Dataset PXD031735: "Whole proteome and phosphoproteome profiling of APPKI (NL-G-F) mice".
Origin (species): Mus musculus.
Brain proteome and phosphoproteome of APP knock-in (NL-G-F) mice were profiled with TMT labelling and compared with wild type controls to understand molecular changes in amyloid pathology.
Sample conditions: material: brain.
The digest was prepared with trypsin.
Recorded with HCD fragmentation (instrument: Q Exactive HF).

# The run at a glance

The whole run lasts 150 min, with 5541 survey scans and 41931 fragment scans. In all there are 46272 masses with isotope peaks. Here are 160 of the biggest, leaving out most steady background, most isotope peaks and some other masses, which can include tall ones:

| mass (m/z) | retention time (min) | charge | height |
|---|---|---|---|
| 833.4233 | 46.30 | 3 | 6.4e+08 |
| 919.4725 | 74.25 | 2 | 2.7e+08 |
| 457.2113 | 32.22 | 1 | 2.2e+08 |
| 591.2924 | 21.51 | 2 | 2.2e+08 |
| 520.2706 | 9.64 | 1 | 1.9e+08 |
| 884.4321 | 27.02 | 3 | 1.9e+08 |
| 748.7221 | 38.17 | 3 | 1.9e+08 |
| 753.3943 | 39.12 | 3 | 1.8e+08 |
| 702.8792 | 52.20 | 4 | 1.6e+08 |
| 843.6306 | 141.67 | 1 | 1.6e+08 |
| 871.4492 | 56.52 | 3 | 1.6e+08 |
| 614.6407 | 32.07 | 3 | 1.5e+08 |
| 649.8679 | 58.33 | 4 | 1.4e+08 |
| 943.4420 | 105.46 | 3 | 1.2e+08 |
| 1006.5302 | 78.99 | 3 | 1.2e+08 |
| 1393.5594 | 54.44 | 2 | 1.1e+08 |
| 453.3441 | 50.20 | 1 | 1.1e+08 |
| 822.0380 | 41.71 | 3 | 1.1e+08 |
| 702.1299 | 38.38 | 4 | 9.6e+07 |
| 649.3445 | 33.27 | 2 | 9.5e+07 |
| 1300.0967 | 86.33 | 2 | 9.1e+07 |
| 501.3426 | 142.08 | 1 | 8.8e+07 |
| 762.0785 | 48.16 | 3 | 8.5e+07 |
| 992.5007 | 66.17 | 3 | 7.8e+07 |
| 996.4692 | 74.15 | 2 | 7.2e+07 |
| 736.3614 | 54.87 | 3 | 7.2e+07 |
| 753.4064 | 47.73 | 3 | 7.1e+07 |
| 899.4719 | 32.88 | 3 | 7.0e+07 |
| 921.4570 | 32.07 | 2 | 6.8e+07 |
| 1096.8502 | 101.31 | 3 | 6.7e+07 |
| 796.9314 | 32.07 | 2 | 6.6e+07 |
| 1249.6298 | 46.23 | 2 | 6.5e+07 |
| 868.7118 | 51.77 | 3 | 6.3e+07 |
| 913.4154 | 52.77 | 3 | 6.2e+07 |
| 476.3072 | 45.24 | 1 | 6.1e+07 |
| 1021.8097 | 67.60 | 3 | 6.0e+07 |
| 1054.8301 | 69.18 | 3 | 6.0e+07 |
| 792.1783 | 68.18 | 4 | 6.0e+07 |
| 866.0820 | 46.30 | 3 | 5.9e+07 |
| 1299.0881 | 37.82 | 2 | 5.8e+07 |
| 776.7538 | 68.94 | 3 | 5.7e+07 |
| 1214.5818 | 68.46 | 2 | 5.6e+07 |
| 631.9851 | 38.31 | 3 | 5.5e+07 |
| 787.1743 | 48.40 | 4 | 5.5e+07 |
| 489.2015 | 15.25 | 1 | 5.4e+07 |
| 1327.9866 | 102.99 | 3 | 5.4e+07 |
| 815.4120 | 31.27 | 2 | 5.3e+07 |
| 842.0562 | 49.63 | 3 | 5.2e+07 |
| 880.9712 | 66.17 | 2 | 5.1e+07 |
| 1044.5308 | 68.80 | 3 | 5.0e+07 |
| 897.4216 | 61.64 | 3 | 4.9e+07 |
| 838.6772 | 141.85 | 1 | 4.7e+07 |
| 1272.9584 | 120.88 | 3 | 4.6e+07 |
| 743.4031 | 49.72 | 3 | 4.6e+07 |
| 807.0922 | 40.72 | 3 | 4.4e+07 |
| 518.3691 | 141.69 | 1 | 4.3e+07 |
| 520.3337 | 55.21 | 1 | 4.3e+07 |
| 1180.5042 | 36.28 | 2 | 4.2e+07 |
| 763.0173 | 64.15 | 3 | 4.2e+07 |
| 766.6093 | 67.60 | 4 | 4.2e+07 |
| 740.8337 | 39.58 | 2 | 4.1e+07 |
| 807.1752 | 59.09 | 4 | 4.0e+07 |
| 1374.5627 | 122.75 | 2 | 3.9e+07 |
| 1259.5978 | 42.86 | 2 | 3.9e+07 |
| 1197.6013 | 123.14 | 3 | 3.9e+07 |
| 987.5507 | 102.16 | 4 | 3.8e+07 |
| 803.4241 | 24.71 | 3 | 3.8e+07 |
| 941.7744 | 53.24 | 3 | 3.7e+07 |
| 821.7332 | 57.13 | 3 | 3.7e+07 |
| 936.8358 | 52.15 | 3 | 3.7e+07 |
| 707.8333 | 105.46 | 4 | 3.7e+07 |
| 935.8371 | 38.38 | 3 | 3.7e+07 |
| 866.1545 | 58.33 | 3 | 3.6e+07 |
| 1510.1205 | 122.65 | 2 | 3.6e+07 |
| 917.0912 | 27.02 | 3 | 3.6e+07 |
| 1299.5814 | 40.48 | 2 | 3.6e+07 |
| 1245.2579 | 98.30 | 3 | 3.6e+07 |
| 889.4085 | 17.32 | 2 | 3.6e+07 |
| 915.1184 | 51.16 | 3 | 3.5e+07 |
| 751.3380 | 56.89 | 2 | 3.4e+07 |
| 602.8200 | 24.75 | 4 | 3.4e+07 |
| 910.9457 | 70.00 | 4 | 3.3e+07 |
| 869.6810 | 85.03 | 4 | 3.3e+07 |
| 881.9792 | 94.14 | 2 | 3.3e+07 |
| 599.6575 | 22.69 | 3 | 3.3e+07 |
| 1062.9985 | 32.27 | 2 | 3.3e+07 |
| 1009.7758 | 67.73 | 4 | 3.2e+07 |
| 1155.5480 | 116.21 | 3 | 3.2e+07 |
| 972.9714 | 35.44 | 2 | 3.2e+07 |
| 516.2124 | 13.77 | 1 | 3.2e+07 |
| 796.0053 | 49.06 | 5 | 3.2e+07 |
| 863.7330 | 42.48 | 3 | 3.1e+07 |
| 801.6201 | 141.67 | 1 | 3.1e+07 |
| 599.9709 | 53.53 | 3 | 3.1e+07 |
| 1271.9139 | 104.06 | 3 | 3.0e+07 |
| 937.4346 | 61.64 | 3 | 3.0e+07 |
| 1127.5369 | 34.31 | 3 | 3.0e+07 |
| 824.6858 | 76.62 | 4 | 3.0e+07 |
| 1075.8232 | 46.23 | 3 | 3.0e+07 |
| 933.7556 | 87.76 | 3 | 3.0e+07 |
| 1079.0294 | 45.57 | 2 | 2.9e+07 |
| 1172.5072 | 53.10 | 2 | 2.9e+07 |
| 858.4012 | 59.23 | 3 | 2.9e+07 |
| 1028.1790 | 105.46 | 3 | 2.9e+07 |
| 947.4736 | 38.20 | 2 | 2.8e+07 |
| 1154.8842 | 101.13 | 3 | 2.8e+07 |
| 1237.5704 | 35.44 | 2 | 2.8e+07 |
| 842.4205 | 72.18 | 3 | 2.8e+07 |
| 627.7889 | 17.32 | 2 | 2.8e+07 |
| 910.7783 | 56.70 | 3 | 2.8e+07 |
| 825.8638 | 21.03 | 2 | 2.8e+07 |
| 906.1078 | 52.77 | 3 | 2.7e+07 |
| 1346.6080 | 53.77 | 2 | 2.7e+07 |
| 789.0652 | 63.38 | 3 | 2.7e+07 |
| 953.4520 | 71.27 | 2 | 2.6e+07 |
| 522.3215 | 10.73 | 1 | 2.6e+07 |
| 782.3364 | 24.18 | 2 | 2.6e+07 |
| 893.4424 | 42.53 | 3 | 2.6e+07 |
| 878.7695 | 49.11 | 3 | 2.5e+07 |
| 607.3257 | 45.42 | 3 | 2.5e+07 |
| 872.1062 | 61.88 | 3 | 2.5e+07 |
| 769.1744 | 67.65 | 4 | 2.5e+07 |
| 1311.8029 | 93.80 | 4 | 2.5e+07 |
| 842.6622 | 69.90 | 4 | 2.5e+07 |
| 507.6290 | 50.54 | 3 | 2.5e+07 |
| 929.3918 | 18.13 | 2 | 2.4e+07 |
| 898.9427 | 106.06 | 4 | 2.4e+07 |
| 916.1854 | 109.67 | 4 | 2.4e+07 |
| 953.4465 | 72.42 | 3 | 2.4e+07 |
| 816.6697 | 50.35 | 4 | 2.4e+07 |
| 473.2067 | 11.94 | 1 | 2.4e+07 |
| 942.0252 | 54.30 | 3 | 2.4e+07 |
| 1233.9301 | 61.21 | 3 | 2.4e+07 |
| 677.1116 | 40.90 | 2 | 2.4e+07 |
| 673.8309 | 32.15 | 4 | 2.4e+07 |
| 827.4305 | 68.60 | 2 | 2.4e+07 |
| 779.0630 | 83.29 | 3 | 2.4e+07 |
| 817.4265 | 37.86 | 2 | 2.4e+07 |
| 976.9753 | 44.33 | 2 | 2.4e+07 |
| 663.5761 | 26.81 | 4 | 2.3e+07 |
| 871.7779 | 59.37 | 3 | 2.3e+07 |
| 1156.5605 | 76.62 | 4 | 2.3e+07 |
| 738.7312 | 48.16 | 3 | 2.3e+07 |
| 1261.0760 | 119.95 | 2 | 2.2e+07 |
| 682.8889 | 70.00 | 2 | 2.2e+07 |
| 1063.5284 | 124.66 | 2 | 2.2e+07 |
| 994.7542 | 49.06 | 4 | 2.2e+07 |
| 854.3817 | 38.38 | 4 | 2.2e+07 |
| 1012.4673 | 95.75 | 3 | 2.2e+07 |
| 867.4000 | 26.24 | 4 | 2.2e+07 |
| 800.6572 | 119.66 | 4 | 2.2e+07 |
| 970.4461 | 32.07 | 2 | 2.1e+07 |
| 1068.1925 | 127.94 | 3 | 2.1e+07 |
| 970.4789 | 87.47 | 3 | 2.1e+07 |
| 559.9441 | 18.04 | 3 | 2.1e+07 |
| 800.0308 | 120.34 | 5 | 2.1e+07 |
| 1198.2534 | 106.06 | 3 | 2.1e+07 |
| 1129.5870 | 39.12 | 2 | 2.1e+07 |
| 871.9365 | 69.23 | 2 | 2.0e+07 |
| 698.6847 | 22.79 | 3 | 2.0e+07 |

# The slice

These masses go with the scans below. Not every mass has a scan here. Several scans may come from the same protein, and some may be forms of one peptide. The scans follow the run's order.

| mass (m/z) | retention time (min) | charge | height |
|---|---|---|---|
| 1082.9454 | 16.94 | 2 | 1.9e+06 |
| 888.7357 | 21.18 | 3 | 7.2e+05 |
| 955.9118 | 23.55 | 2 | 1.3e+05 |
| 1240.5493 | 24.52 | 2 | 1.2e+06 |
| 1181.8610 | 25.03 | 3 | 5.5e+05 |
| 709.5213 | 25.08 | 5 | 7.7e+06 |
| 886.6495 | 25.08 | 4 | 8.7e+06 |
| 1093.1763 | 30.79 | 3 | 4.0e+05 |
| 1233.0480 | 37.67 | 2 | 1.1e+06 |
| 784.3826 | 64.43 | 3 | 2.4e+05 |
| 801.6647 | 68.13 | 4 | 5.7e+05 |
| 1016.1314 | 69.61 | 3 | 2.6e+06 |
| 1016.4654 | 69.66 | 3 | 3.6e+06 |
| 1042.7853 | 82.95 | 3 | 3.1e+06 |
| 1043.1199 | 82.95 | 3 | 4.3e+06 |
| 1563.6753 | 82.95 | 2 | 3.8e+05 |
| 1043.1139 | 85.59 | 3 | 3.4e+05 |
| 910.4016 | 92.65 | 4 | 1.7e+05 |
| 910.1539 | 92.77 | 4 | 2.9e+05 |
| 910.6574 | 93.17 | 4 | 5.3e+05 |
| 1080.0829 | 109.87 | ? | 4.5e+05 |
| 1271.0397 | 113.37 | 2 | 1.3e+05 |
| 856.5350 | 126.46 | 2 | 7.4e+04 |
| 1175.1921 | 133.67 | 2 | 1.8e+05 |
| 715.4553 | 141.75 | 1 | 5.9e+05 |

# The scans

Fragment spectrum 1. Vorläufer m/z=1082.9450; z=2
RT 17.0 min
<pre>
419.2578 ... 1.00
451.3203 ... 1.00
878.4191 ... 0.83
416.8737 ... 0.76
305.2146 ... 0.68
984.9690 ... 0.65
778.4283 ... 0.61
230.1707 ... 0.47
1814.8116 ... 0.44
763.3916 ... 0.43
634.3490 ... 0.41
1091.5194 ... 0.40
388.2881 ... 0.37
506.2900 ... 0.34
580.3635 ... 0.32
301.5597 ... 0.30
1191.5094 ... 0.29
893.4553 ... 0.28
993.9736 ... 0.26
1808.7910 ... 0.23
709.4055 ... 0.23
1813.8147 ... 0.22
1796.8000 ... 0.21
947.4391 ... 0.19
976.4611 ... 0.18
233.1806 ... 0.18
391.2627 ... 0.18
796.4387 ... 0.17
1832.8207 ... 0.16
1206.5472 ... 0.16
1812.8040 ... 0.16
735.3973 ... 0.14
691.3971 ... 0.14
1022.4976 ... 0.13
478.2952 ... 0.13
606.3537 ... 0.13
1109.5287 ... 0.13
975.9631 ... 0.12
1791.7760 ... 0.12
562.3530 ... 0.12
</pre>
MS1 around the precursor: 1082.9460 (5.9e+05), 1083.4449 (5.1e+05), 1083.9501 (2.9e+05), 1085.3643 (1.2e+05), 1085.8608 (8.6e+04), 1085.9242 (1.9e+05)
ID: (tmtpro)-NSQEDS(ph)EDS(ph)EEK(tmtpro)
Chance of being right: 99%
From: Nuclear ubiquitous casein and cyclin-dependent kinase substrate 1 (Nucks1, Q80XU3)
Peaks accounted for:
451.3203 → y1
580.3635 → y2
709.4055 → y3
419.2578 → b1
506.2900 → b2
634.3490 → b3
763.3916 → b4
878.4191 → b5
562.3530 → y2-H2O
691.3971 → y3-H2O
778.4283 → y4-H3PO4
893.4553 → y5-H3PO4
1022.4976 → y6-H3PO4
947.4391 → b6-H3PO4
1191.5094 → b8-H3PO4
391.2627 → a1
478.2952 → a2
606.3537 → a3
735.3973 → a4
305.2146 → cleaved tag

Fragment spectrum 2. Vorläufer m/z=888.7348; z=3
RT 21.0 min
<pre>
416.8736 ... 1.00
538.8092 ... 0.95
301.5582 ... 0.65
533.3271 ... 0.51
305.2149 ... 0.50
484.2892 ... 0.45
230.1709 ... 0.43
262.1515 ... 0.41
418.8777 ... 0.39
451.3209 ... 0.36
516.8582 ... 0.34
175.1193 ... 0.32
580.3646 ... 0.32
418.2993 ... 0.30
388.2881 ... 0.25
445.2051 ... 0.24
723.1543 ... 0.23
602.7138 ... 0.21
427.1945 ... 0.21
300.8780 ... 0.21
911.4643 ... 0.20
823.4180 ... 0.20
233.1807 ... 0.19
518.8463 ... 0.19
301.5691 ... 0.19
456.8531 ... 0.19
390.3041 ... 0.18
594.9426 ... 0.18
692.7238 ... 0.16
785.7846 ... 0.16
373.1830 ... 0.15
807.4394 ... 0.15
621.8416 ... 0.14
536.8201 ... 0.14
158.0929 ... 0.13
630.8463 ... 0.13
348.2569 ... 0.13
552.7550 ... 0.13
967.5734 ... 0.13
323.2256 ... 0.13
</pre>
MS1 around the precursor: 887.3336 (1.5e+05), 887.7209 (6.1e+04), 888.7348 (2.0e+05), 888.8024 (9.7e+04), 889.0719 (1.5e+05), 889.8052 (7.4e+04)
ID: (tmtpro)-K(tmtpro)DDS(ph)HS(ph)AEDSEDEK(tmtpro)
Chance of being right: 45%
Runners-up: (tmtpro)-K(tmtpro)DDSHS(ph)AEDS(ph)EDEK(tmtpro) (prob. 35%); (tmtpro)-K(tmtpro)DDS(ph)HSAEDS(ph)EDEK(tmtpro) (prob. 10%)
From: Nuclear ubiquitous casein and cyclin-dependent kinase substrate 1 (Nucks1, Q80XU3)
Fragments explained for the first candidate:
451.3209 → y1
580.3646 → y2
911.4643 → y5
967.5734 → b3
484.2892 → b3²⁺
305.2149 → cleaved tag

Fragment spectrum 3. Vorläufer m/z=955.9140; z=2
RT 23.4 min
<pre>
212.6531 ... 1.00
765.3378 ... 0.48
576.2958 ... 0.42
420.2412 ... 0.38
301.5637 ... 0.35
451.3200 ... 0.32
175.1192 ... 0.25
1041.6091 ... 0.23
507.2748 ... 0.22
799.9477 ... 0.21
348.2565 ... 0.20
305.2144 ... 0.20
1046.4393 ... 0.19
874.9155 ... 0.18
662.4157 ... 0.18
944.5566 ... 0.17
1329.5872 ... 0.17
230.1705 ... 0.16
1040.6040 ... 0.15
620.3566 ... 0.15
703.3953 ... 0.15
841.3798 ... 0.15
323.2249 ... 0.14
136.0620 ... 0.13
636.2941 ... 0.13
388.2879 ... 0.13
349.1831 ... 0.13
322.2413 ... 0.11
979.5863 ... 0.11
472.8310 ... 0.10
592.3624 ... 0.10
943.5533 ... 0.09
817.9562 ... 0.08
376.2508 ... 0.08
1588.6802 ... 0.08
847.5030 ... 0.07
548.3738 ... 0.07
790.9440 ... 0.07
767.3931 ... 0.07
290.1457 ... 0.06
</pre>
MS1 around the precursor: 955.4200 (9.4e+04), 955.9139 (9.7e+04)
ID: (tmtpro)-DSLM(ox)PS(ph)DEASESSR
Chance of being right: 90%
From: Voltage-dependent L-type calcium channel subunit beta-3 (Cacnb3, P54285)
Peaks accounted for:
175.1192 → y1
349.1831 → y3
636.2941 → y6
765.3378 → y7
420.2412 → b1
507.2748 → b2
620.3566 → b3
767.3931 → b4
1046.4393 → y10-H3PO4
703.3953 → b4-CH4SO
592.3624 → a3
305.2144 → cleaved tag

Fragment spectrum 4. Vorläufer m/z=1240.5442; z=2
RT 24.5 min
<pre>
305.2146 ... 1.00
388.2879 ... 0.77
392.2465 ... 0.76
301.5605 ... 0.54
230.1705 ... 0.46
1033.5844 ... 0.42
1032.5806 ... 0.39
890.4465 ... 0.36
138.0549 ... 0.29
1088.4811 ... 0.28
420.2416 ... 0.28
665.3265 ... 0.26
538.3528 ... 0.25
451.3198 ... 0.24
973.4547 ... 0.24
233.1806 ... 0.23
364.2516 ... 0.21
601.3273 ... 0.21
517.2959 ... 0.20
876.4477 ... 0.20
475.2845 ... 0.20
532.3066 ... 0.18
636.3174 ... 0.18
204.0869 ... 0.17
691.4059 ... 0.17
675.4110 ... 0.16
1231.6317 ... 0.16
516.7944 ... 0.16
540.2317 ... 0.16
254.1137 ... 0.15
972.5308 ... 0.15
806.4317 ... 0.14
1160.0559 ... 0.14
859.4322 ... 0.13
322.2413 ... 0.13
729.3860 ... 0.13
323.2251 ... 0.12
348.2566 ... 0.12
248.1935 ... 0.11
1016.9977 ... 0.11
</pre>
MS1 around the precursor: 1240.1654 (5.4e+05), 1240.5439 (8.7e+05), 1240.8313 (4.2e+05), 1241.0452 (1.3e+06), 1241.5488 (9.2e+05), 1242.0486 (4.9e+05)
ID: (tmtpro)-SM(ox)GS(ph)QEDDSGNK(tmtpro)PSSYS
Chance of being right: 75%
Runners-up: (tmtpro)-SM(ox)GSQEDDS(ph)GNK(tmtpro)PSSYS (prob. 10%); (tmtpro)-S(ph)M(ox)GSQEDDSGNK(tmtpro)PSSYS (prob. 5%)
From: COP9 signalosome complex subunit 3 (Cops3, O88543)
Fragments explained for the first candidate:
540.2317 → y5
972.5308 → y6
392.2465 → b1
475.2845 → b2-CH4SO
532.3066 → b3-CH4SO
665.3265 → b4-H3PO4
364.2516 → a1
305.2146 → cleaved tag

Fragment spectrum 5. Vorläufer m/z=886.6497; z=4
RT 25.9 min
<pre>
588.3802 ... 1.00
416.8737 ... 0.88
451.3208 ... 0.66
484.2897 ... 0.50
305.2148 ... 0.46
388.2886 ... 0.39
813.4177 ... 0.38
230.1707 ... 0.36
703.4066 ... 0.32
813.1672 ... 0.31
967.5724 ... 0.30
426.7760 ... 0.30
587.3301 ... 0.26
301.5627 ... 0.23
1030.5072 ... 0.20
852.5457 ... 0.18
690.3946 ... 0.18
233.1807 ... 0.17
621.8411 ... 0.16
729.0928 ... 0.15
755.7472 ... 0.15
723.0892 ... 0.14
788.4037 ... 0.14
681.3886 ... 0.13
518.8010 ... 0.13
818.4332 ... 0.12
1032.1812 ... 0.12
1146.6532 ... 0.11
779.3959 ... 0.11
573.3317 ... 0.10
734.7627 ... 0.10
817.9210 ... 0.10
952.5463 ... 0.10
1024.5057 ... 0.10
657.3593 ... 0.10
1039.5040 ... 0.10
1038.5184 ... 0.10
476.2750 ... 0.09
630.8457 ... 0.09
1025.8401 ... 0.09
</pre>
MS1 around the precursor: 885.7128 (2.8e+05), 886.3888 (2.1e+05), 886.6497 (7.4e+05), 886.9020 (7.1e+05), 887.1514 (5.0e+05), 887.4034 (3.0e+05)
ID: (tmtpro)-K(tmtpro)DDS(ph)HS(ph)AEDS(ph)EDEK(tmtpro)DDHK(tmtpro)
Chance of being right: 95%
From: Nuclear ubiquitous casein and cyclin-dependent kinase substrate 1 (Nucks1, Q80XU3)
Peaks accounted for:
451.3208 → y1
588.3802 → y2
703.4066 → y3
818.4332 → y4
690.3946 → y6²⁺
852.5457 → b2
426.7760 → b2²⁺
967.5724 → b3
484.2897 → b3²⁺
681.3886 → y6-H2O²⁺
518.8010 → b4-H3PO4²⁺
587.3301 → b5-H3PO4²⁺
305.2148 → cleaved tag

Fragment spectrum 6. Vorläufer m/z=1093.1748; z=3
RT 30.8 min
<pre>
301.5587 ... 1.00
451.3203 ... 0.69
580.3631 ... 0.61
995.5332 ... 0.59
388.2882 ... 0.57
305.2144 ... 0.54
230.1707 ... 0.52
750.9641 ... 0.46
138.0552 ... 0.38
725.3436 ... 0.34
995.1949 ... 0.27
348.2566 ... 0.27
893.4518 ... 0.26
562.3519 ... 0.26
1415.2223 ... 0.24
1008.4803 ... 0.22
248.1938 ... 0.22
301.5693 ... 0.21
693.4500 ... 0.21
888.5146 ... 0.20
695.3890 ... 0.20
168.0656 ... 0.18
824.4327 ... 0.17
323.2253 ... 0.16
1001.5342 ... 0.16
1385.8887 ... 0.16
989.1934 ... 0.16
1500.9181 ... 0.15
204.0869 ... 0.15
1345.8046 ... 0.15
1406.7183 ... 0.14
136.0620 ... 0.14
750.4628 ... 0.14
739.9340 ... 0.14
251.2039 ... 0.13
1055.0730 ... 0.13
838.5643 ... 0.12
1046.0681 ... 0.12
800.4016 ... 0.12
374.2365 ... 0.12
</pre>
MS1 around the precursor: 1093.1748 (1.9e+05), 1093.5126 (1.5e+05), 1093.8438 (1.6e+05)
ID: (tmtpro)-TK(tmtpro)K(tmtpro)DDS(ph)HS(ph)AEDS(ph)EDEK(tmtpro)
Chance of being right: 90%
From: Nuclear ubiquitous casein and cyclin-dependent kinase substrate 1 (Nucks1, Q80XU3)
Peaks accounted for:
451.3203 → y1
580.3631 → y2
695.3890 → y3
824.4327 → y4
838.5643 → b2
1385.8887 → b4
693.4500 → b4²⁺
1500.9181 → b5
750.9641 → b5²⁺
562.3519 → y2-H2O
893.4518 → y5-H3PO4
1008.4803 → y6-H3PO4
305.2144 → cleaved tag

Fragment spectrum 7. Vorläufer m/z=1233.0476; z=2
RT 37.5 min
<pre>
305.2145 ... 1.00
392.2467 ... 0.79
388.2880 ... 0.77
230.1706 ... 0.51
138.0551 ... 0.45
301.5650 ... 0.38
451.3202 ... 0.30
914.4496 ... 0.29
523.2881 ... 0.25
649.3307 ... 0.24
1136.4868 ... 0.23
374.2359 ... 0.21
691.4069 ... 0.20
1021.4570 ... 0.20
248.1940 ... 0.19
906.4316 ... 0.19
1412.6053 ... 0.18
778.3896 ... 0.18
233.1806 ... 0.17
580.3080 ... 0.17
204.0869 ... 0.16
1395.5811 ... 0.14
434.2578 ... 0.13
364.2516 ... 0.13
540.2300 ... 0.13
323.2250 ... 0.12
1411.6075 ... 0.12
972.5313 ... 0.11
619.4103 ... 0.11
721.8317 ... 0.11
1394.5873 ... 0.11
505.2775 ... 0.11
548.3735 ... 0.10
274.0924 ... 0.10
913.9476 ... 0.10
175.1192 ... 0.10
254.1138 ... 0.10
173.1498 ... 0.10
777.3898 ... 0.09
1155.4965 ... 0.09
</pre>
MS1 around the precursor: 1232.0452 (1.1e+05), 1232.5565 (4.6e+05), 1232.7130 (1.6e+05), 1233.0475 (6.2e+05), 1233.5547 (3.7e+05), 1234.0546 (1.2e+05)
ID: (tmtpro)-SMGS(ph)QEDDSGNK(tmtpro)PSSYS via the M+1 peak
Chance of being right: 98%
From: COP9 signalosome complex subunit 3 (Cops3, O88543)
Peaks accounted for:
540.2300 → y5
972.5313 → y6
392.2467 → b1
523.2881 → b2
580.3080 → b3
505.2775 → b2-H2O
649.3307 → b4-H3PO4
777.3898 → b5-H3PO4
906.4316 → b6-H3PO4
1021.4570 → b7-H3PO4
1136.4868 → b8-H3PO4
1394.5873 → b11-H3PO4
913.9476 → b12-H3PO4²⁺
364.2516 → a1
691.4069 → int(SGNK(tmtpro))
305.2145 → cleaved tag
778.3896 → b5-H3PO4+i
914.4496 → b12-H3PO4²⁺+i
1395.5811 → b11-H3PO4+i

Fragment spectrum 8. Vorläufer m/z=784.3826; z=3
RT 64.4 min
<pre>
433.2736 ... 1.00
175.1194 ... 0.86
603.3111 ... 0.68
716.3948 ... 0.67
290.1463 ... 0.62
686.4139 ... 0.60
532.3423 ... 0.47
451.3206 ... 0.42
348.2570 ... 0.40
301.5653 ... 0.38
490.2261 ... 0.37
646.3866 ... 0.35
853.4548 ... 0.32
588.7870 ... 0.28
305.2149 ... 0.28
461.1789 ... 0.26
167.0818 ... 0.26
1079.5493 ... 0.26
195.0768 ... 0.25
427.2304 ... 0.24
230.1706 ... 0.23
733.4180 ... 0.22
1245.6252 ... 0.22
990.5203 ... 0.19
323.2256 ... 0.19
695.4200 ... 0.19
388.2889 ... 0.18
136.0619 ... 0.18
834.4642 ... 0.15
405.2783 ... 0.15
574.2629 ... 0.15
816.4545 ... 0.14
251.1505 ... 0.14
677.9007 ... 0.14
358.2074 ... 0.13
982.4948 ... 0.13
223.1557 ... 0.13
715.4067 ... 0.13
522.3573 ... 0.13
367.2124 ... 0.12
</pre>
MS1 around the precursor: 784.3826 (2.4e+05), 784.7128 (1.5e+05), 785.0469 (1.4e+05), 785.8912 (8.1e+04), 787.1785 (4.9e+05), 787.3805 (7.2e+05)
ID: (tmtpro)-QVNSTSSPS(ph)PEHLLAEDR
Chance of being right: 55%
Runners-up: (tmtpro)-QVNSTSS(ph)PSPEHLLAEDR (prob. 35%); (tmtpro)-QVNSTS(ph)SPSPEHLLAEDR (prob. 10%)
From: Uracil phosphoribosyltransferase homolog (Uprt, B1AVZ0)
Fragments explained for the first candidate:
175.1194 → y1
290.1463 → y2
490.2261 → y4
603.3111 → y5
716.3948 → y6
853.4548 → y7
427.2304 → y7²⁺
982.4948 → y8
1079.5493 → y9
433.2736 → b1
532.3423 → b2
646.3866 → b3
733.4180 → b4
834.4642 → b5
1245.6252 → y11-H3PO4
715.4067 → b4-H2O
816.4545 → b5-H2O
990.5203 → b7-H2O
405.2783 → a1
223.1557 → int(HL-CO)
251.1505 → int(HL)
305.2149 → cleaved tag

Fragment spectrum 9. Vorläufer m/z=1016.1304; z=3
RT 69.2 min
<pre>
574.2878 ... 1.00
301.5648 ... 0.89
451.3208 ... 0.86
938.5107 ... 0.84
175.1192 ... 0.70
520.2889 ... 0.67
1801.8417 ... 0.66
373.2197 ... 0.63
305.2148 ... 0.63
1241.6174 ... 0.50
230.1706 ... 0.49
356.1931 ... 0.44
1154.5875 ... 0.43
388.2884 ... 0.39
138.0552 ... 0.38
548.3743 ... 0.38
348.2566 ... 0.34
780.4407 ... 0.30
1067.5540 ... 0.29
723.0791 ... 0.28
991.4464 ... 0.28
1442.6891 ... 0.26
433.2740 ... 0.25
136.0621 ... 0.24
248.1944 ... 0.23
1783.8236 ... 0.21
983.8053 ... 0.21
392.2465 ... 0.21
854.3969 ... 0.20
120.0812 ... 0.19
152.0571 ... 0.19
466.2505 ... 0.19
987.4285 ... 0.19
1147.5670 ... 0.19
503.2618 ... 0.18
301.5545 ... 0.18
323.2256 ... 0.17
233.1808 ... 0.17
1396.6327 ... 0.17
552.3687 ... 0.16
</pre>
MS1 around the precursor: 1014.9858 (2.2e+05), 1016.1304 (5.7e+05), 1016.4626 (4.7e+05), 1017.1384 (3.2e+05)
ID: (tmtpro)-QGSRES(ph)TDGSTNSNSSEGTFIFPTR
Chance of being right: 55%
Runners-up: (tmtpro)-QGS(ph)RESTDGSTNSNSSEGTFIFPTR (prob. 40%)
From: Regulating synaptic membrane exocytosis protein 3 (Rims3, Q80U57)
Fragments explained for the first candidate:
175.1192 → y1
373.2197 → y3
520.2889 → y4
780.4407 → y6
938.5107 → y8
1067.5540 → y9
1154.5875 → y10
1241.6174 → y11
1442.6891 → y13
1801.8417 → y17
433.2740 → b1
356.1931 → y3-NH3
503.2618 → y4-NH3
1783.8236 → y17-H2O
466.2505 → b6-H3PO4²⁺
1147.5670 → b8-H3PO4
574.2878 → b8-H3PO4²⁺
854.3969 → b14-H3PO4²⁺
120.0812 → imm F
305.2148 → cleaved tag

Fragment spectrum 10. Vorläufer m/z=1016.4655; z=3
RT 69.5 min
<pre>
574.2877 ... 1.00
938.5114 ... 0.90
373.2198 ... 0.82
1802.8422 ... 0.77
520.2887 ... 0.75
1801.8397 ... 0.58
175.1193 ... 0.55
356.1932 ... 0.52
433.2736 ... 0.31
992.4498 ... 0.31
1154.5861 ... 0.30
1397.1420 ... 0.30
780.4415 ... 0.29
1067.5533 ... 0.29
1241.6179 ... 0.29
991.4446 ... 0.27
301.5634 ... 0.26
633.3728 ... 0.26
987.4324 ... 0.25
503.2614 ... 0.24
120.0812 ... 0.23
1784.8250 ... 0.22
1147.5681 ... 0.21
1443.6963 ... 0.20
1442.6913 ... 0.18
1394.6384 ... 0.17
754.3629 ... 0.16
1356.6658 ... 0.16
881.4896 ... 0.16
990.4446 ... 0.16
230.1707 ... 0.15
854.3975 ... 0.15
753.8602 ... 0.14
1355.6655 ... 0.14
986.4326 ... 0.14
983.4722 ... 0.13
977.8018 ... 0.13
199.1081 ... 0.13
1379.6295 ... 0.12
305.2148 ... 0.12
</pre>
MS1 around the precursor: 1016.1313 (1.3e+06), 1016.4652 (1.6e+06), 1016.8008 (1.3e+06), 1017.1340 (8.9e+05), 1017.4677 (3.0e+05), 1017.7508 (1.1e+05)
ID: (tmtpro)-QGS(ph)RESTDGSTNSNSSEGTFIFPTR via the M+1 peak
Chance of being right: 45%
Runners-up: (tmtpro)-QGSRES(ph)TDGSTNSNSSEGTFIFPTR via the M+1 peak (prob. 45%); (tmtpro)-QGSREST(ph)DGSTNSNSSEGTFIFPTR via the M+1 peak (prob. 10%)
From: Regulating synaptic membrane exocytosis protein 3 (Rims3, Q80U57)
Fragments explained for the first candidate:
175.1193 → y1
373.2198 → y3
520.2887 → y4
633.3728 → y5
780.4415 → y6
881.4896 → y7
938.5114 → y8
1067.5533 → y9
1154.5861 → y10
1241.6179 → y11
1355.6655 → y12
1442.6913 → y13
1801.8397 → y17
433.2736 → b1
356.1932 → y3-NH3
503.2614 → y4-NH3
1784.8250 → y17-NH3
1147.5681 → b8-H3PO4
574.2877 → b8-H3PO4²⁺
753.8602 → b12-H3PO4²⁺
854.3975 → b14-H3PO4²⁺
983.4722 → p-H3PO4³⁺
199.1081 → int(PT)
120.0812 → imm F
305.2148 → cleaved tag
754.3629 → b12-H3PO4²⁺+i
1356.6658 → y12+i
1443.6963 → y13+i
1802.8422 → y17+i

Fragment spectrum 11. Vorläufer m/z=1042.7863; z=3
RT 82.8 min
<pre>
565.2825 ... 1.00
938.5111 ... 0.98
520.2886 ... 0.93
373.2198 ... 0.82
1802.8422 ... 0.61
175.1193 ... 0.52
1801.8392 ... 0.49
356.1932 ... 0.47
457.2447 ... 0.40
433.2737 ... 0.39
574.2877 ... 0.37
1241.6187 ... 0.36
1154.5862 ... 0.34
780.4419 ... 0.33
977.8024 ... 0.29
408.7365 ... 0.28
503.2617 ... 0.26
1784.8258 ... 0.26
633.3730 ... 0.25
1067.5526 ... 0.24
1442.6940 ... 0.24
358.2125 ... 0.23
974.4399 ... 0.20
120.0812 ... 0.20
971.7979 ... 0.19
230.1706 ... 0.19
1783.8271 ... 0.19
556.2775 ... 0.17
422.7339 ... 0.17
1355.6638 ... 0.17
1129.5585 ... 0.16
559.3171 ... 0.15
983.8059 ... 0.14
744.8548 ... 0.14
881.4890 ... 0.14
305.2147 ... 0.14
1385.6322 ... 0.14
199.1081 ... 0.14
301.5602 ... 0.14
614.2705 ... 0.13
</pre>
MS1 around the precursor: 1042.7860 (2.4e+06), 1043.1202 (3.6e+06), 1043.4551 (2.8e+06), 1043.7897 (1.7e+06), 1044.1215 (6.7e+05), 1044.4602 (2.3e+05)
ID: (tmtpro)-QGS(ph)RESTDGS(ph)TNSNSSEGTFIFPTR
Chance of being right: 40%
Runners-up: (tmtpro)-QGS(ph)RES(ph)TDGSTNSNSSEGTFIFPTR (prob. 25%); (tmtpro)-QGS(ph)RESTDGST(ph)NSNSSEGTFIFPTR (prob. 20%); (tmtpro)-QGS(ph)REST(ph)DGSTNSNSSEGTFIFPTR (prob. 10%)
From: Regulating synaptic membrane exocytosis protein 3 (Rims3, Q80U57)
Fragments explained for the first candidate:
175.1193 → y1
373.2198 → y3
520.2886 → y4
633.3730 → y5
780.4419 → y6
881.4890 → y7
938.5111 → y8
1067.5526 → y9
1154.5862 → y10
1241.6187 → y11
1355.6638 → y12
1442.6940 → y13
433.2737 → b1
356.1932 → y3-NH3
503.2617 → y4-NH3
1783.8271 → y17-H3PO4
559.3171 → b3-H3PO4
358.2125 → b4-H3PO4²⁺
422.7339 → b5-H3PO4²⁺
574.2877 → b8-H3PO4²⁺
614.2705 → b8-H2O²⁺
199.1081 → int(PT)
120.0812 → imm F
305.2147 → cleaved tag
1784.8258 → y17-H3PO4+i

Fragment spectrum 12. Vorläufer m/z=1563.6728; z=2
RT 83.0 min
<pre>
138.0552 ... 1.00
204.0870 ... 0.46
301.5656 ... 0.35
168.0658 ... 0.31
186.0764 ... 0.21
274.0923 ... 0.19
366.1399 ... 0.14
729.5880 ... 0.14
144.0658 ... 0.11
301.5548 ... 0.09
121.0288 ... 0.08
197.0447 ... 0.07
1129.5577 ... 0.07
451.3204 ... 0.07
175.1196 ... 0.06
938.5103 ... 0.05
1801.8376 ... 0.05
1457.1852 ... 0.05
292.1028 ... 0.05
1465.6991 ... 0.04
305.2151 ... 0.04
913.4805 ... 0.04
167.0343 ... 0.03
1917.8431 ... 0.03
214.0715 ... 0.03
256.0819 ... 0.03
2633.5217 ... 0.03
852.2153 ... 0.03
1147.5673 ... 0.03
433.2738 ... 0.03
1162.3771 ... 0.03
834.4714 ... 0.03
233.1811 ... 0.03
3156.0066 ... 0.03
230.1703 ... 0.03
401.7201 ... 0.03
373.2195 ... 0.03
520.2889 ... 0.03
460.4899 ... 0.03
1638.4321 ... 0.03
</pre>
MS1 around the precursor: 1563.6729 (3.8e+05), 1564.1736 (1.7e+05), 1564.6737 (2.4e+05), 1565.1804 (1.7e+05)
ID: (tmtpro)-QGS(ph)RESTDGSTNSNS(ph)SEGTFIFPTR
Chance of being right: 5%
Runners-up: (tmtpro)-QGS(ph)RESTDGSTNSNSS(ph)EGTFIFPTR (prob. 5%); (tmtpro)-QGS(ph)RESTDGSTNS(ph)NSSEGTFIFPTR (prob. 5%); (tmtpro)-QGSRES(ph)TDGSTNSNS(ph)SEGTFIFPTR (prob. 5%); anything else (prob. 80%)
From: Regulating synaptic membrane exocytosis protein 3 (Rims3, Q80U57), if the peptide is right
Fragments explained for the first candidate:
175.1196 → y1
373.2195 → y3
520.2889 → y4
938.5103 → y8
433.2738 → b1
1147.5673 → b8-H3PO4
305.2151 → cleaved tag

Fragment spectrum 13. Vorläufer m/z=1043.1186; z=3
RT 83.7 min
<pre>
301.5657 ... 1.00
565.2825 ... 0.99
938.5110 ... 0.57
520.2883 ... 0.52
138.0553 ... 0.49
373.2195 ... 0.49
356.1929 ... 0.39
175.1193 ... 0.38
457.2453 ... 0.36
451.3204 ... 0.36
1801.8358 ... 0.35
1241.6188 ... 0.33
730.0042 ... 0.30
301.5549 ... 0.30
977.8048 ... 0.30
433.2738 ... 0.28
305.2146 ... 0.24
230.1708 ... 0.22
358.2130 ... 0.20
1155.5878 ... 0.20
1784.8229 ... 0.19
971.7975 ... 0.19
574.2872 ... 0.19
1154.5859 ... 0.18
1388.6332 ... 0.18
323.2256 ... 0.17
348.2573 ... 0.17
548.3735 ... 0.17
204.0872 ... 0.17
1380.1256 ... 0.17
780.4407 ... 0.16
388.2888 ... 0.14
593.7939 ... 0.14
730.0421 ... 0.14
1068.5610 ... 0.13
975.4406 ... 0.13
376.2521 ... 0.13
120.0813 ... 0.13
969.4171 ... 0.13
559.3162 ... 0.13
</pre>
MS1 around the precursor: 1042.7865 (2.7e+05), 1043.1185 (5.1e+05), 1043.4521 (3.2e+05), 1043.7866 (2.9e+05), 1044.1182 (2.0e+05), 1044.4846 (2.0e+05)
ID: (tmtpro)-QGS(ph)RESTDGSTNS(ph)NSSEGTFIFPTR via the M+1 peak
Chance of being right: 25%
Runners-up: (tmtpro)-QGS(ph)RESTDGS(ph)TNSNSSEGTFIFPTR via the M+1 peak (prob. 20%); (tmtpro)-QGS(ph)RESTDGST(ph)NSNSSEGTFIFPTR via the M+1 peak (prob. 20%); (tmtpro)-QGS(ph)RES(ph)TDGSTNSNSSEGTFIFPTR via the M+1 peak (prob. 10%); anything else (prob. 25%)
From: Regulating synaptic membrane exocytosis protein 3 (Rims3, Q80U57), if the peptide is right
Fragments explained for the first candidate:
175.1193 → y1
373.2195 → y3
520.2883 → y4
780.4407 → y6
938.5110 → y8
1154.5859 → y10
1241.6188 → y11
433.2738 → b1
356.1929 → y3-NH3
559.3162 → b3-H3PO4
358.2130 → b4-H3PO4²⁺
574.2872 → b8-H3PO4²⁺
120.0813 → imm F
305.2146 → cleaved tag
1155.5878 → y10+i

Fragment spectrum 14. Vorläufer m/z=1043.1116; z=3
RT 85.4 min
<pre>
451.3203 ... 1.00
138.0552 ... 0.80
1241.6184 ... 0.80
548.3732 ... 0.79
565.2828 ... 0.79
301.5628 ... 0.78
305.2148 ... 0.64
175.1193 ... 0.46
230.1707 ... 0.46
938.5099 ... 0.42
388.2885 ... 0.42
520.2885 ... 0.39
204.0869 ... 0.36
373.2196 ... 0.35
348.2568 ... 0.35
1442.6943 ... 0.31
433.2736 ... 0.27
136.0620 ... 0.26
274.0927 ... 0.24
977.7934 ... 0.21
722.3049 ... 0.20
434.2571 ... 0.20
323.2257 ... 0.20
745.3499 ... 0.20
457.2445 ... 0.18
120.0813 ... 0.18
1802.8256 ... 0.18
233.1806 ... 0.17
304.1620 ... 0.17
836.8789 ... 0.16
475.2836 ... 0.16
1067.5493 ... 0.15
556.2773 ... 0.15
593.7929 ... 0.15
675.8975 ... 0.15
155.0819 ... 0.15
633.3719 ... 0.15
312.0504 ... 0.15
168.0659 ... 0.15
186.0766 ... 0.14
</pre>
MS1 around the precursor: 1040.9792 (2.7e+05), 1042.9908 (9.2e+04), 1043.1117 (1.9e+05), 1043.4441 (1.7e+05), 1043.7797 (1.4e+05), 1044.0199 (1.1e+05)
ID: (tmtpro)-QGSRESTDGS(ph)T(ph)N(deam)SNSSEGTFIFPTR
Chance of being right: 30%
Runners-up: (tmtpro)-QGS(ph)RES(ph)TDGSTNSNSSEGTFIFPTR via the M+1 peak (prob. 10%); (tmtpro)-QGS(ph)REST(ph)DGSTNSNSSEGTFIFPTR via the M+1 peak (prob. 5%); (tmtpro)-QGS(ph)RESTDGS(ph)TNSNSSEGTFIFPTR via the M+1 peak (prob. 5%); anything else (prob. 50%)
From: Regulating synaptic membrane exocytosis protein 3 (Rims3, Q80U57), if the peptide is right
Fragments explained for the first candidate:
175.1193 → y1
373.2196 → y3
520.2885 → y4
633.3719 → y5
938.5099 → y8
1067.5493 → y9
1241.6184 → y11
1442.6943 → y13
433.2736 → b1
120.0813 → imm F
305.2148 → cleaved tag

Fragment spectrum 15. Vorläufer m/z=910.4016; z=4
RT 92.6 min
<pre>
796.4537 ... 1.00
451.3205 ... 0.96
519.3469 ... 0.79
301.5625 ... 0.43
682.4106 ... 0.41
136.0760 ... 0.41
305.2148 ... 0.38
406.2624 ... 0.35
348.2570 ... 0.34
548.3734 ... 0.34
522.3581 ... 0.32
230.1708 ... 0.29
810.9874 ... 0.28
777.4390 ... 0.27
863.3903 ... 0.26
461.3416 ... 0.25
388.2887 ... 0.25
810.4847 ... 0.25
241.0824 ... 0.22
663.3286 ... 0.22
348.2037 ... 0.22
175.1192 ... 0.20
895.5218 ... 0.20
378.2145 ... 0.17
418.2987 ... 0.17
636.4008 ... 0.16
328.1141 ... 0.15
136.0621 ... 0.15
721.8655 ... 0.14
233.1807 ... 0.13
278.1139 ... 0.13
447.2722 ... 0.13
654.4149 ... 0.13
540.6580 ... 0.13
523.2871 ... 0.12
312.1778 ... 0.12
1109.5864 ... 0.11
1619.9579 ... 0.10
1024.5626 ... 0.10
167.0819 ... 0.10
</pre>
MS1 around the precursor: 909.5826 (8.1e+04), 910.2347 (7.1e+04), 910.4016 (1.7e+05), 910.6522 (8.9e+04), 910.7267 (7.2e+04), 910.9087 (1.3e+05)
ID: (tmtpro)-TLYNVEEEDNTPSTHFS(ph)PPSS(ph)PSM(ox)VVHR via the M+1 peak
Chance of being right: 15%
Runners-up: (tmtpro)-TLYNVEEEDNT(ph)PSTHFSPPSS(ph)PSM(ox)VVHR via the M+1 peak (prob. 10%); (tmtpro)-TLYNVEEEDNT(ph)PSTHFS(ph)PPSSPSM(ox)VVHR via the M+1 peak (prob. 10%); (tmtpro)-TLYNVEEEDNTPSTHFS(ph)PPSSPS(ph)M(ox)VVHR via the M+1 peak (prob. 5%); anything else (prob. 60%)
From: Metabotropic glutamate receptor 1 (Grm1, P97772), if the peptide is right
Fragments explained for the first candidate:
175.1192 → y1
312.1778 → y2
406.2624 → b1
519.3469 → b2
682.4106 → b3
796.4537 → b4
895.5218 → b5
1024.5626 → b6
777.4390 → y7-CH4SO
654.4149 → a3
136.0760 → imm Y
305.2148 → cleaved tag

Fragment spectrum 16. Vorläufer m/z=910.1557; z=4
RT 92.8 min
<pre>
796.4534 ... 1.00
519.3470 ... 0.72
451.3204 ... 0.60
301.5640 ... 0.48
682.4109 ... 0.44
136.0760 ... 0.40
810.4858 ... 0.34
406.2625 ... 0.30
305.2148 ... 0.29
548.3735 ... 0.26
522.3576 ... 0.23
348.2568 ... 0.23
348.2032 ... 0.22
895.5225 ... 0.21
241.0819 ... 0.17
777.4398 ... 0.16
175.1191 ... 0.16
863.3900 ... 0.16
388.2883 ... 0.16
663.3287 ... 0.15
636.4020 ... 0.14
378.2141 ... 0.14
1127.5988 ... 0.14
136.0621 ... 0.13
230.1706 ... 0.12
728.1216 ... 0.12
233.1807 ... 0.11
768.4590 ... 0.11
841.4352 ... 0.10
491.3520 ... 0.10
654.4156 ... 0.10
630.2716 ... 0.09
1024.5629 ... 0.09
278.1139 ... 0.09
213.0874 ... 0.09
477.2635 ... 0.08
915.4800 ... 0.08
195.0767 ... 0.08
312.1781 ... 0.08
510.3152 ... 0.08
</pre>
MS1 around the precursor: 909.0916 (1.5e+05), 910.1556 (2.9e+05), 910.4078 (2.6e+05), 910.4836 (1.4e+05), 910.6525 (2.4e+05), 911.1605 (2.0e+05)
ID: (tmtpro)-TLYNVEEEDNTPSTHFS(ph)PPSS(ph)PSM(ox)VVHR
Chance of being right: 20%
Runners-up: (tmtpro)-TLYNVEEEDNT(ph)PSTHFSPPSS(ph)PSM(ox)VVHR (prob. 15%); (tmtpro)-TLYNVEEEDNT(ph)PSTHFS(ph)PPSSPSM(ox)VVHR (prob. 10%); (tmtpro)-TLYNVEEEDNTPSTHFSPPS(ph)S(ph)PSM(ox)VVHR (prob. 5%); anything else (prob. 50%)
From: Metabotropic glutamate receptor 1 (Grm1, P97772), if the peptide is right
Fragments explained for the first candidate:
175.1191 → y1
312.1781 → y2
510.3152 → y4
841.4352 → y7
406.2625 → b1
519.3470 → b2
682.4109 → b3
796.4534 → b4
895.5225 → b5
1024.5629 → b6
777.4398 → y7-CH4SO
491.3520 → a2
654.4156 → a3
768.4590 → a4
278.1139 → int(YN)
136.0760 → imm Y
305.2148 → cleaved tag

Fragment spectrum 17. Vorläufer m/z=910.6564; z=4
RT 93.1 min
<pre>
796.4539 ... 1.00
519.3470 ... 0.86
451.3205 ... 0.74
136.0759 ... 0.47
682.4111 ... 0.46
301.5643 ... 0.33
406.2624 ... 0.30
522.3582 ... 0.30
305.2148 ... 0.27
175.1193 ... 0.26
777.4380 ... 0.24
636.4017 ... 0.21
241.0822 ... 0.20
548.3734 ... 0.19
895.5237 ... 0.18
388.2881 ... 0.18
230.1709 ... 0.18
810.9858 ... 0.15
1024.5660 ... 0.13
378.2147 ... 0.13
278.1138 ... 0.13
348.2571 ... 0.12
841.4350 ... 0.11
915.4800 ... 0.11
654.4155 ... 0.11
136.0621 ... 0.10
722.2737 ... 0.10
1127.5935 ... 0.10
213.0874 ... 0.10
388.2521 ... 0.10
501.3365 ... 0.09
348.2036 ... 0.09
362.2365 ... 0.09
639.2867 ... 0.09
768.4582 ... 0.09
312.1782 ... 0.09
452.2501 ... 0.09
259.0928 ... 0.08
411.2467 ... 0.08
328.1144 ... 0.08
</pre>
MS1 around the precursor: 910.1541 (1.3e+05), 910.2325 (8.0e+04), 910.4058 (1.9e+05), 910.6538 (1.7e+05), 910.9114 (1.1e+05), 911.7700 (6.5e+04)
ID: (tmtpro)-TLYNVEEEDNTPSTHFS(ph)PPSS(ph)PSM(ox)VVHR via the M+2 peak
Chance of being right: 20%
Runners-up: (tmtpro)-TLYNVEEEDNT(ph)PSTHFSPPSS(ph)PSM(ox)VVHR via the M+2 peak (prob. 15%); (tmtpro)-TLYNVEEEDNT(ph)PSTHFS(ph)PPSSPSM(ox)VVHR via the M+2 peak (prob. 10%); (tmtpro)-TLYNVEEEDNTPSTHFSPPS(ph)S(ph)PSM(ox)VVHR via the M+2 peak (prob. 5%); anything else (prob. 50%)
From: Metabotropic glutamate receptor 1 (Grm1, P97772), if the peptide is right
Fragments explained for the first candidate:
175.1193 → y1
312.1782 → y2
411.2467 → y3
841.4350 → y7
406.2624 → b1
519.3470 → b2
682.4111 → b3
796.4539 → b4
895.5237 → b5
1024.5660 → b6
777.4380 → y7-CH4SO
501.3365 → b2-H2O
654.4155 → a3
768.4582 → a4
241.0822 → int(EE-H2O)
259.0928 → int(EE)
278.1138 → int(YN)
136.0759 → imm Y
305.2148 → cleaved tag

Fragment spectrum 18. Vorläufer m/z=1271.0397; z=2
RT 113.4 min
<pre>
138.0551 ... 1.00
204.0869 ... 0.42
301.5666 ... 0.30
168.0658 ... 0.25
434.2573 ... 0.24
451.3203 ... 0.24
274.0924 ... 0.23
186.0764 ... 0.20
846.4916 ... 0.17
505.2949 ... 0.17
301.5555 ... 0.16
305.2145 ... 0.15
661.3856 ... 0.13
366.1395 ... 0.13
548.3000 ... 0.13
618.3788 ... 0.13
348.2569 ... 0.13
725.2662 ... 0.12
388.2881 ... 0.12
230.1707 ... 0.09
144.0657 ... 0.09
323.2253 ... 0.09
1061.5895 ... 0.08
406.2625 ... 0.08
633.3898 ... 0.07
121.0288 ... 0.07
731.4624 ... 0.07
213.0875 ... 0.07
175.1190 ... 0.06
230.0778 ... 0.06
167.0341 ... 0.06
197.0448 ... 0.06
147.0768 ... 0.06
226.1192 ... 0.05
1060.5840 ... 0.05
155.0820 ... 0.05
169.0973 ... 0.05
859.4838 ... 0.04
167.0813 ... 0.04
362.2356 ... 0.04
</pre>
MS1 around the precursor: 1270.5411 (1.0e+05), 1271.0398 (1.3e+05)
ID: (tmtpro)-EALLDVDS(ph)S(ph)PEGSGTEDNLQ via the M+1 peak
Chance of being right: 30%
Runners-up: (tmtpro)-EALLDVDSS(ph)PEGS(ph)GTEDNLQ via the M+1 peak (prob. 25%); (tmtpro)-EALLDVDSS(ph)PEGSGT(ph)EDNLQ via the M+1 peak (prob. 20%); (tmtpro)-EALLDVDS(ph)SPEGS(ph)GTEDNLQ via the M+1 peak (prob. 5%); anything else (prob. 20%)
From: High affinity choline transporter 1 (Slc5a7, Q8BGY9)
Fragments explained for the first candidate:
147.0768 → y1
434.2573 → b1
505.2949 → b2
618.3788 → b3
731.4624 → b4
846.4916 → b5
1060.5840 → b7
406.2625 → a1
305.2145 → cleaved tag
1061.5895 → b7+i

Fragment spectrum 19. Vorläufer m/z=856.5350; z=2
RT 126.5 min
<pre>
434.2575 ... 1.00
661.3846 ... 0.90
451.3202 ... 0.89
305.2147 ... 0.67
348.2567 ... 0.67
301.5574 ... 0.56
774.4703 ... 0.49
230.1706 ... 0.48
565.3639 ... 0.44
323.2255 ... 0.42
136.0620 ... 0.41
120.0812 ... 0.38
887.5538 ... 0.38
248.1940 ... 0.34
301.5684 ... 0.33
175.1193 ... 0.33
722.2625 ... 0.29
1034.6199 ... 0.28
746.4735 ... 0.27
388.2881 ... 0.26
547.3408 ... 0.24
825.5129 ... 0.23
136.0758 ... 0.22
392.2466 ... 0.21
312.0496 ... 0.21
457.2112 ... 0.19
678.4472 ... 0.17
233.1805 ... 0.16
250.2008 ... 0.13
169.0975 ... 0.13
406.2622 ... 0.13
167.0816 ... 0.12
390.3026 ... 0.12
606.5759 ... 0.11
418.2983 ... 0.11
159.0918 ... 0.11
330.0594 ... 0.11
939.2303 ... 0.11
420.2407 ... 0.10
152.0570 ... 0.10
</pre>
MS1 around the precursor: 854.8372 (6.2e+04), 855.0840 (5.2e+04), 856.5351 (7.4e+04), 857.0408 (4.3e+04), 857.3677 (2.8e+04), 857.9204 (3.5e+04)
ID: (tmtpro)-ELNILFLNK(tmtpro)
Chance of being right: 99%
From: Cell adhesion molecule 2 (Cadm2, Q8BLQ9)
Peaks accounted for:
451.3202 → y1
565.3639 → y2
678.4472 → y3
825.5129 → y4
434.2575 → b1
547.3408 → b2
661.3846 → b3
774.4703 → b4
887.5538 → b5
1034.6199 → b6
406.2622 → a1
746.4735 → a4
120.0812 → imm F
305.2147 → cleaved tag

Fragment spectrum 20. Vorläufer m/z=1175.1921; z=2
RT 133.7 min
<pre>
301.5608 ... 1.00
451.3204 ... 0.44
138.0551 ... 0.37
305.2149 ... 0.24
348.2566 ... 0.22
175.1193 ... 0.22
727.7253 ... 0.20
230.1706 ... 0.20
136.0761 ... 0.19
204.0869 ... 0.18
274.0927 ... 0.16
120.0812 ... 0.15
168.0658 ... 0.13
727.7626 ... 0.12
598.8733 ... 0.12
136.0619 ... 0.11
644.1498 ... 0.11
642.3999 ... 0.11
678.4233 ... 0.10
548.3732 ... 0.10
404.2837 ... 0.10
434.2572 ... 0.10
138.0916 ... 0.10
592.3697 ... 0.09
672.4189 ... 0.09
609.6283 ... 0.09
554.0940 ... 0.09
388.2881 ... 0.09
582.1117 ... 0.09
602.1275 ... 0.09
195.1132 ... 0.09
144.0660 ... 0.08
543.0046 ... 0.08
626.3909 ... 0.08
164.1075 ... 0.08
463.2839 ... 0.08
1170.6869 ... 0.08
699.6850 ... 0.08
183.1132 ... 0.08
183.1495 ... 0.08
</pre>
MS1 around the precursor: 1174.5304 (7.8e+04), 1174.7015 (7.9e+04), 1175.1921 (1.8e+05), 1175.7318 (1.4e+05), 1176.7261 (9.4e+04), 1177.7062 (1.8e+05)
ID: no confident match

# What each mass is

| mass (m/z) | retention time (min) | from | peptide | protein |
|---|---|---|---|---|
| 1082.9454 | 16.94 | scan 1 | (tmtpro)-NSQEDS(ph)EDS(ph)EEK(tmtpro) | Nucks1 |
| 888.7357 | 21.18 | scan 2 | (tmtpro)-K(tmtpro)DDS(ph)HS(ph)AEDSEDEK(tmtpro) (site uncertain) | Nucks1 |
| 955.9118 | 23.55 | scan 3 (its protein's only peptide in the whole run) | (tmtpro)-DSLM(ox)PS(ph)DEASESSR | Cacnb3 (rests on one peptide) |
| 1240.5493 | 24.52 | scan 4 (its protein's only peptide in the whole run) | (tmtpro)-SM(ox)GS(ph)QEDDSGNK(tmtpro)PSSYS (site uncertain) | Cops3 (rests on one peptide) |
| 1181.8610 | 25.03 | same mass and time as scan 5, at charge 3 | (tmtpro)-K(tmtpro)DDS(ph)HS(ph)AEDS(ph)EDEK(tmtpro)DDHK(tmtpro) | Nucks1 |
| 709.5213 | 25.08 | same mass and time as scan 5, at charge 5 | (tmtpro)-K(tmtpro)DDS(ph)HS(ph)AEDS(ph)EDEK(tmtpro)DDHK(tmtpro) | Nucks1 |
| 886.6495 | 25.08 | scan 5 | (tmtpro)-K(tmtpro)DDS(ph)HS(ph)AEDS(ph)EDEK(tmtpro)DDHK(tmtpro) | Nucks1 |
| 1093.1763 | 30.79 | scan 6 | (tmtpro)-TK(tmtpro)K(tmtpro)DDS(ph)HS(ph)AEDS(ph)EDEK(tmtpro) | Nucks1 |
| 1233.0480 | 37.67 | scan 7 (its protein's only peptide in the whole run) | (tmtpro)-SMGS(ph)QEDDSGNK(tmtpro)PSSYS via the M+1 peak | Cops3 (rests on one peptide) |
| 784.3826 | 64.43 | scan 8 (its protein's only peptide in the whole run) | (tmtpro)-QVNSTSSPS(ph)PEHLLAEDR (site uncertain) | Uprt (rests on one peptide) |
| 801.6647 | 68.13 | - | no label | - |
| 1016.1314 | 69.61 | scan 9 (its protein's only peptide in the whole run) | (tmtpro)-QGSRES(ph)TDGSTNSNSSEGTFIFPTR (site uncertain) | Rims3 (rests on one peptide) |
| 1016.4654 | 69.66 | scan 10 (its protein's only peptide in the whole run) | (tmtpro)-QGS(ph)RESTDGSTNSNSSEGTFIFPTR via the M+1 peak (site uncertain) | Rims3 (rests on one peptide) |
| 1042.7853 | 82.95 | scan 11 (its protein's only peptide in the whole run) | (tmtpro)-QGS(ph)RESTDGS(ph)TNSNSSEGTFIFPTR (site uncertain) | Rims3 (rests on one peptide) |
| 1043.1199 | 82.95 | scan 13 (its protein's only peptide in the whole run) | (tmtpro)-QGS(ph)RESTDGSTNS(ph)NSSEGTFIFPTR via the M+1 peak (only a guess) | Rims3, if the peptide is right (rests on one peptide) |
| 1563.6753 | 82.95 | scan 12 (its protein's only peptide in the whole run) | (tmtpro)-QGS(ph)RESTDGSTNSNS(ph)SEGTFIFPTR (only a guess) | Rims3, if the peptide is right (rests on one peptide) |
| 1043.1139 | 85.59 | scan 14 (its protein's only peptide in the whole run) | (tmtpro)-QGSRESTDGS(ph)T(ph)N(deam)SNSSEGTFIFPTR (only a guess) | Rims3, if the peptide is right (rests on one peptide) |
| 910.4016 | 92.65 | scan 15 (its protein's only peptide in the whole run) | (tmtpro)-TLYNVEEEDNTPSTHFS(ph)PPSS(ph)PSM(ox)VVHR via the M+1 peak (only a guess) | Grm1, if the peptide is right (rests on one peptide) |
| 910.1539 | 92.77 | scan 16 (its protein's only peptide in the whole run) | (tmtpro)-TLYNVEEEDNTPSTHFS(ph)PPSS(ph)PSM(ox)VVHR (only a guess) | Grm1, if the peptide is right (rests on one peptide) |
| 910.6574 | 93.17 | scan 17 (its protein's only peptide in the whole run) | (tmtpro)-TLYNVEEEDNTPSTHFS(ph)PPSS(ph)PSM(ox)VVHR via the M+2 peak (only a guess) | Grm1, if the peptide is right (rests on one peptide) |
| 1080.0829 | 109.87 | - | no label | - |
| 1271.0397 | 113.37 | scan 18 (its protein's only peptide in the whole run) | (tmtpro)-EALLDVDS(ph)S(ph)PEGSGTEDNLQ via the M+1 peak (site uncertain) | Slc5a7 (rests on one peptide) |
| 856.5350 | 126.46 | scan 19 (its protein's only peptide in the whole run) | (tmtpro)-ELNILFLNK(tmtpro) | Cadm2 (rests on one peptide) |
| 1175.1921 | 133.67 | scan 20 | no label | - |
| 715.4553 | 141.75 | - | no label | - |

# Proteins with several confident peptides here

- Scans 1, 2, 5 and 6: 4 peptides of Nuclear ubiquitous casein and cyclin-dependent kinase substrate 1 (Nucks1, Q80XU3). These scans cover residues 53-64 and 68-87 of its 234 residues.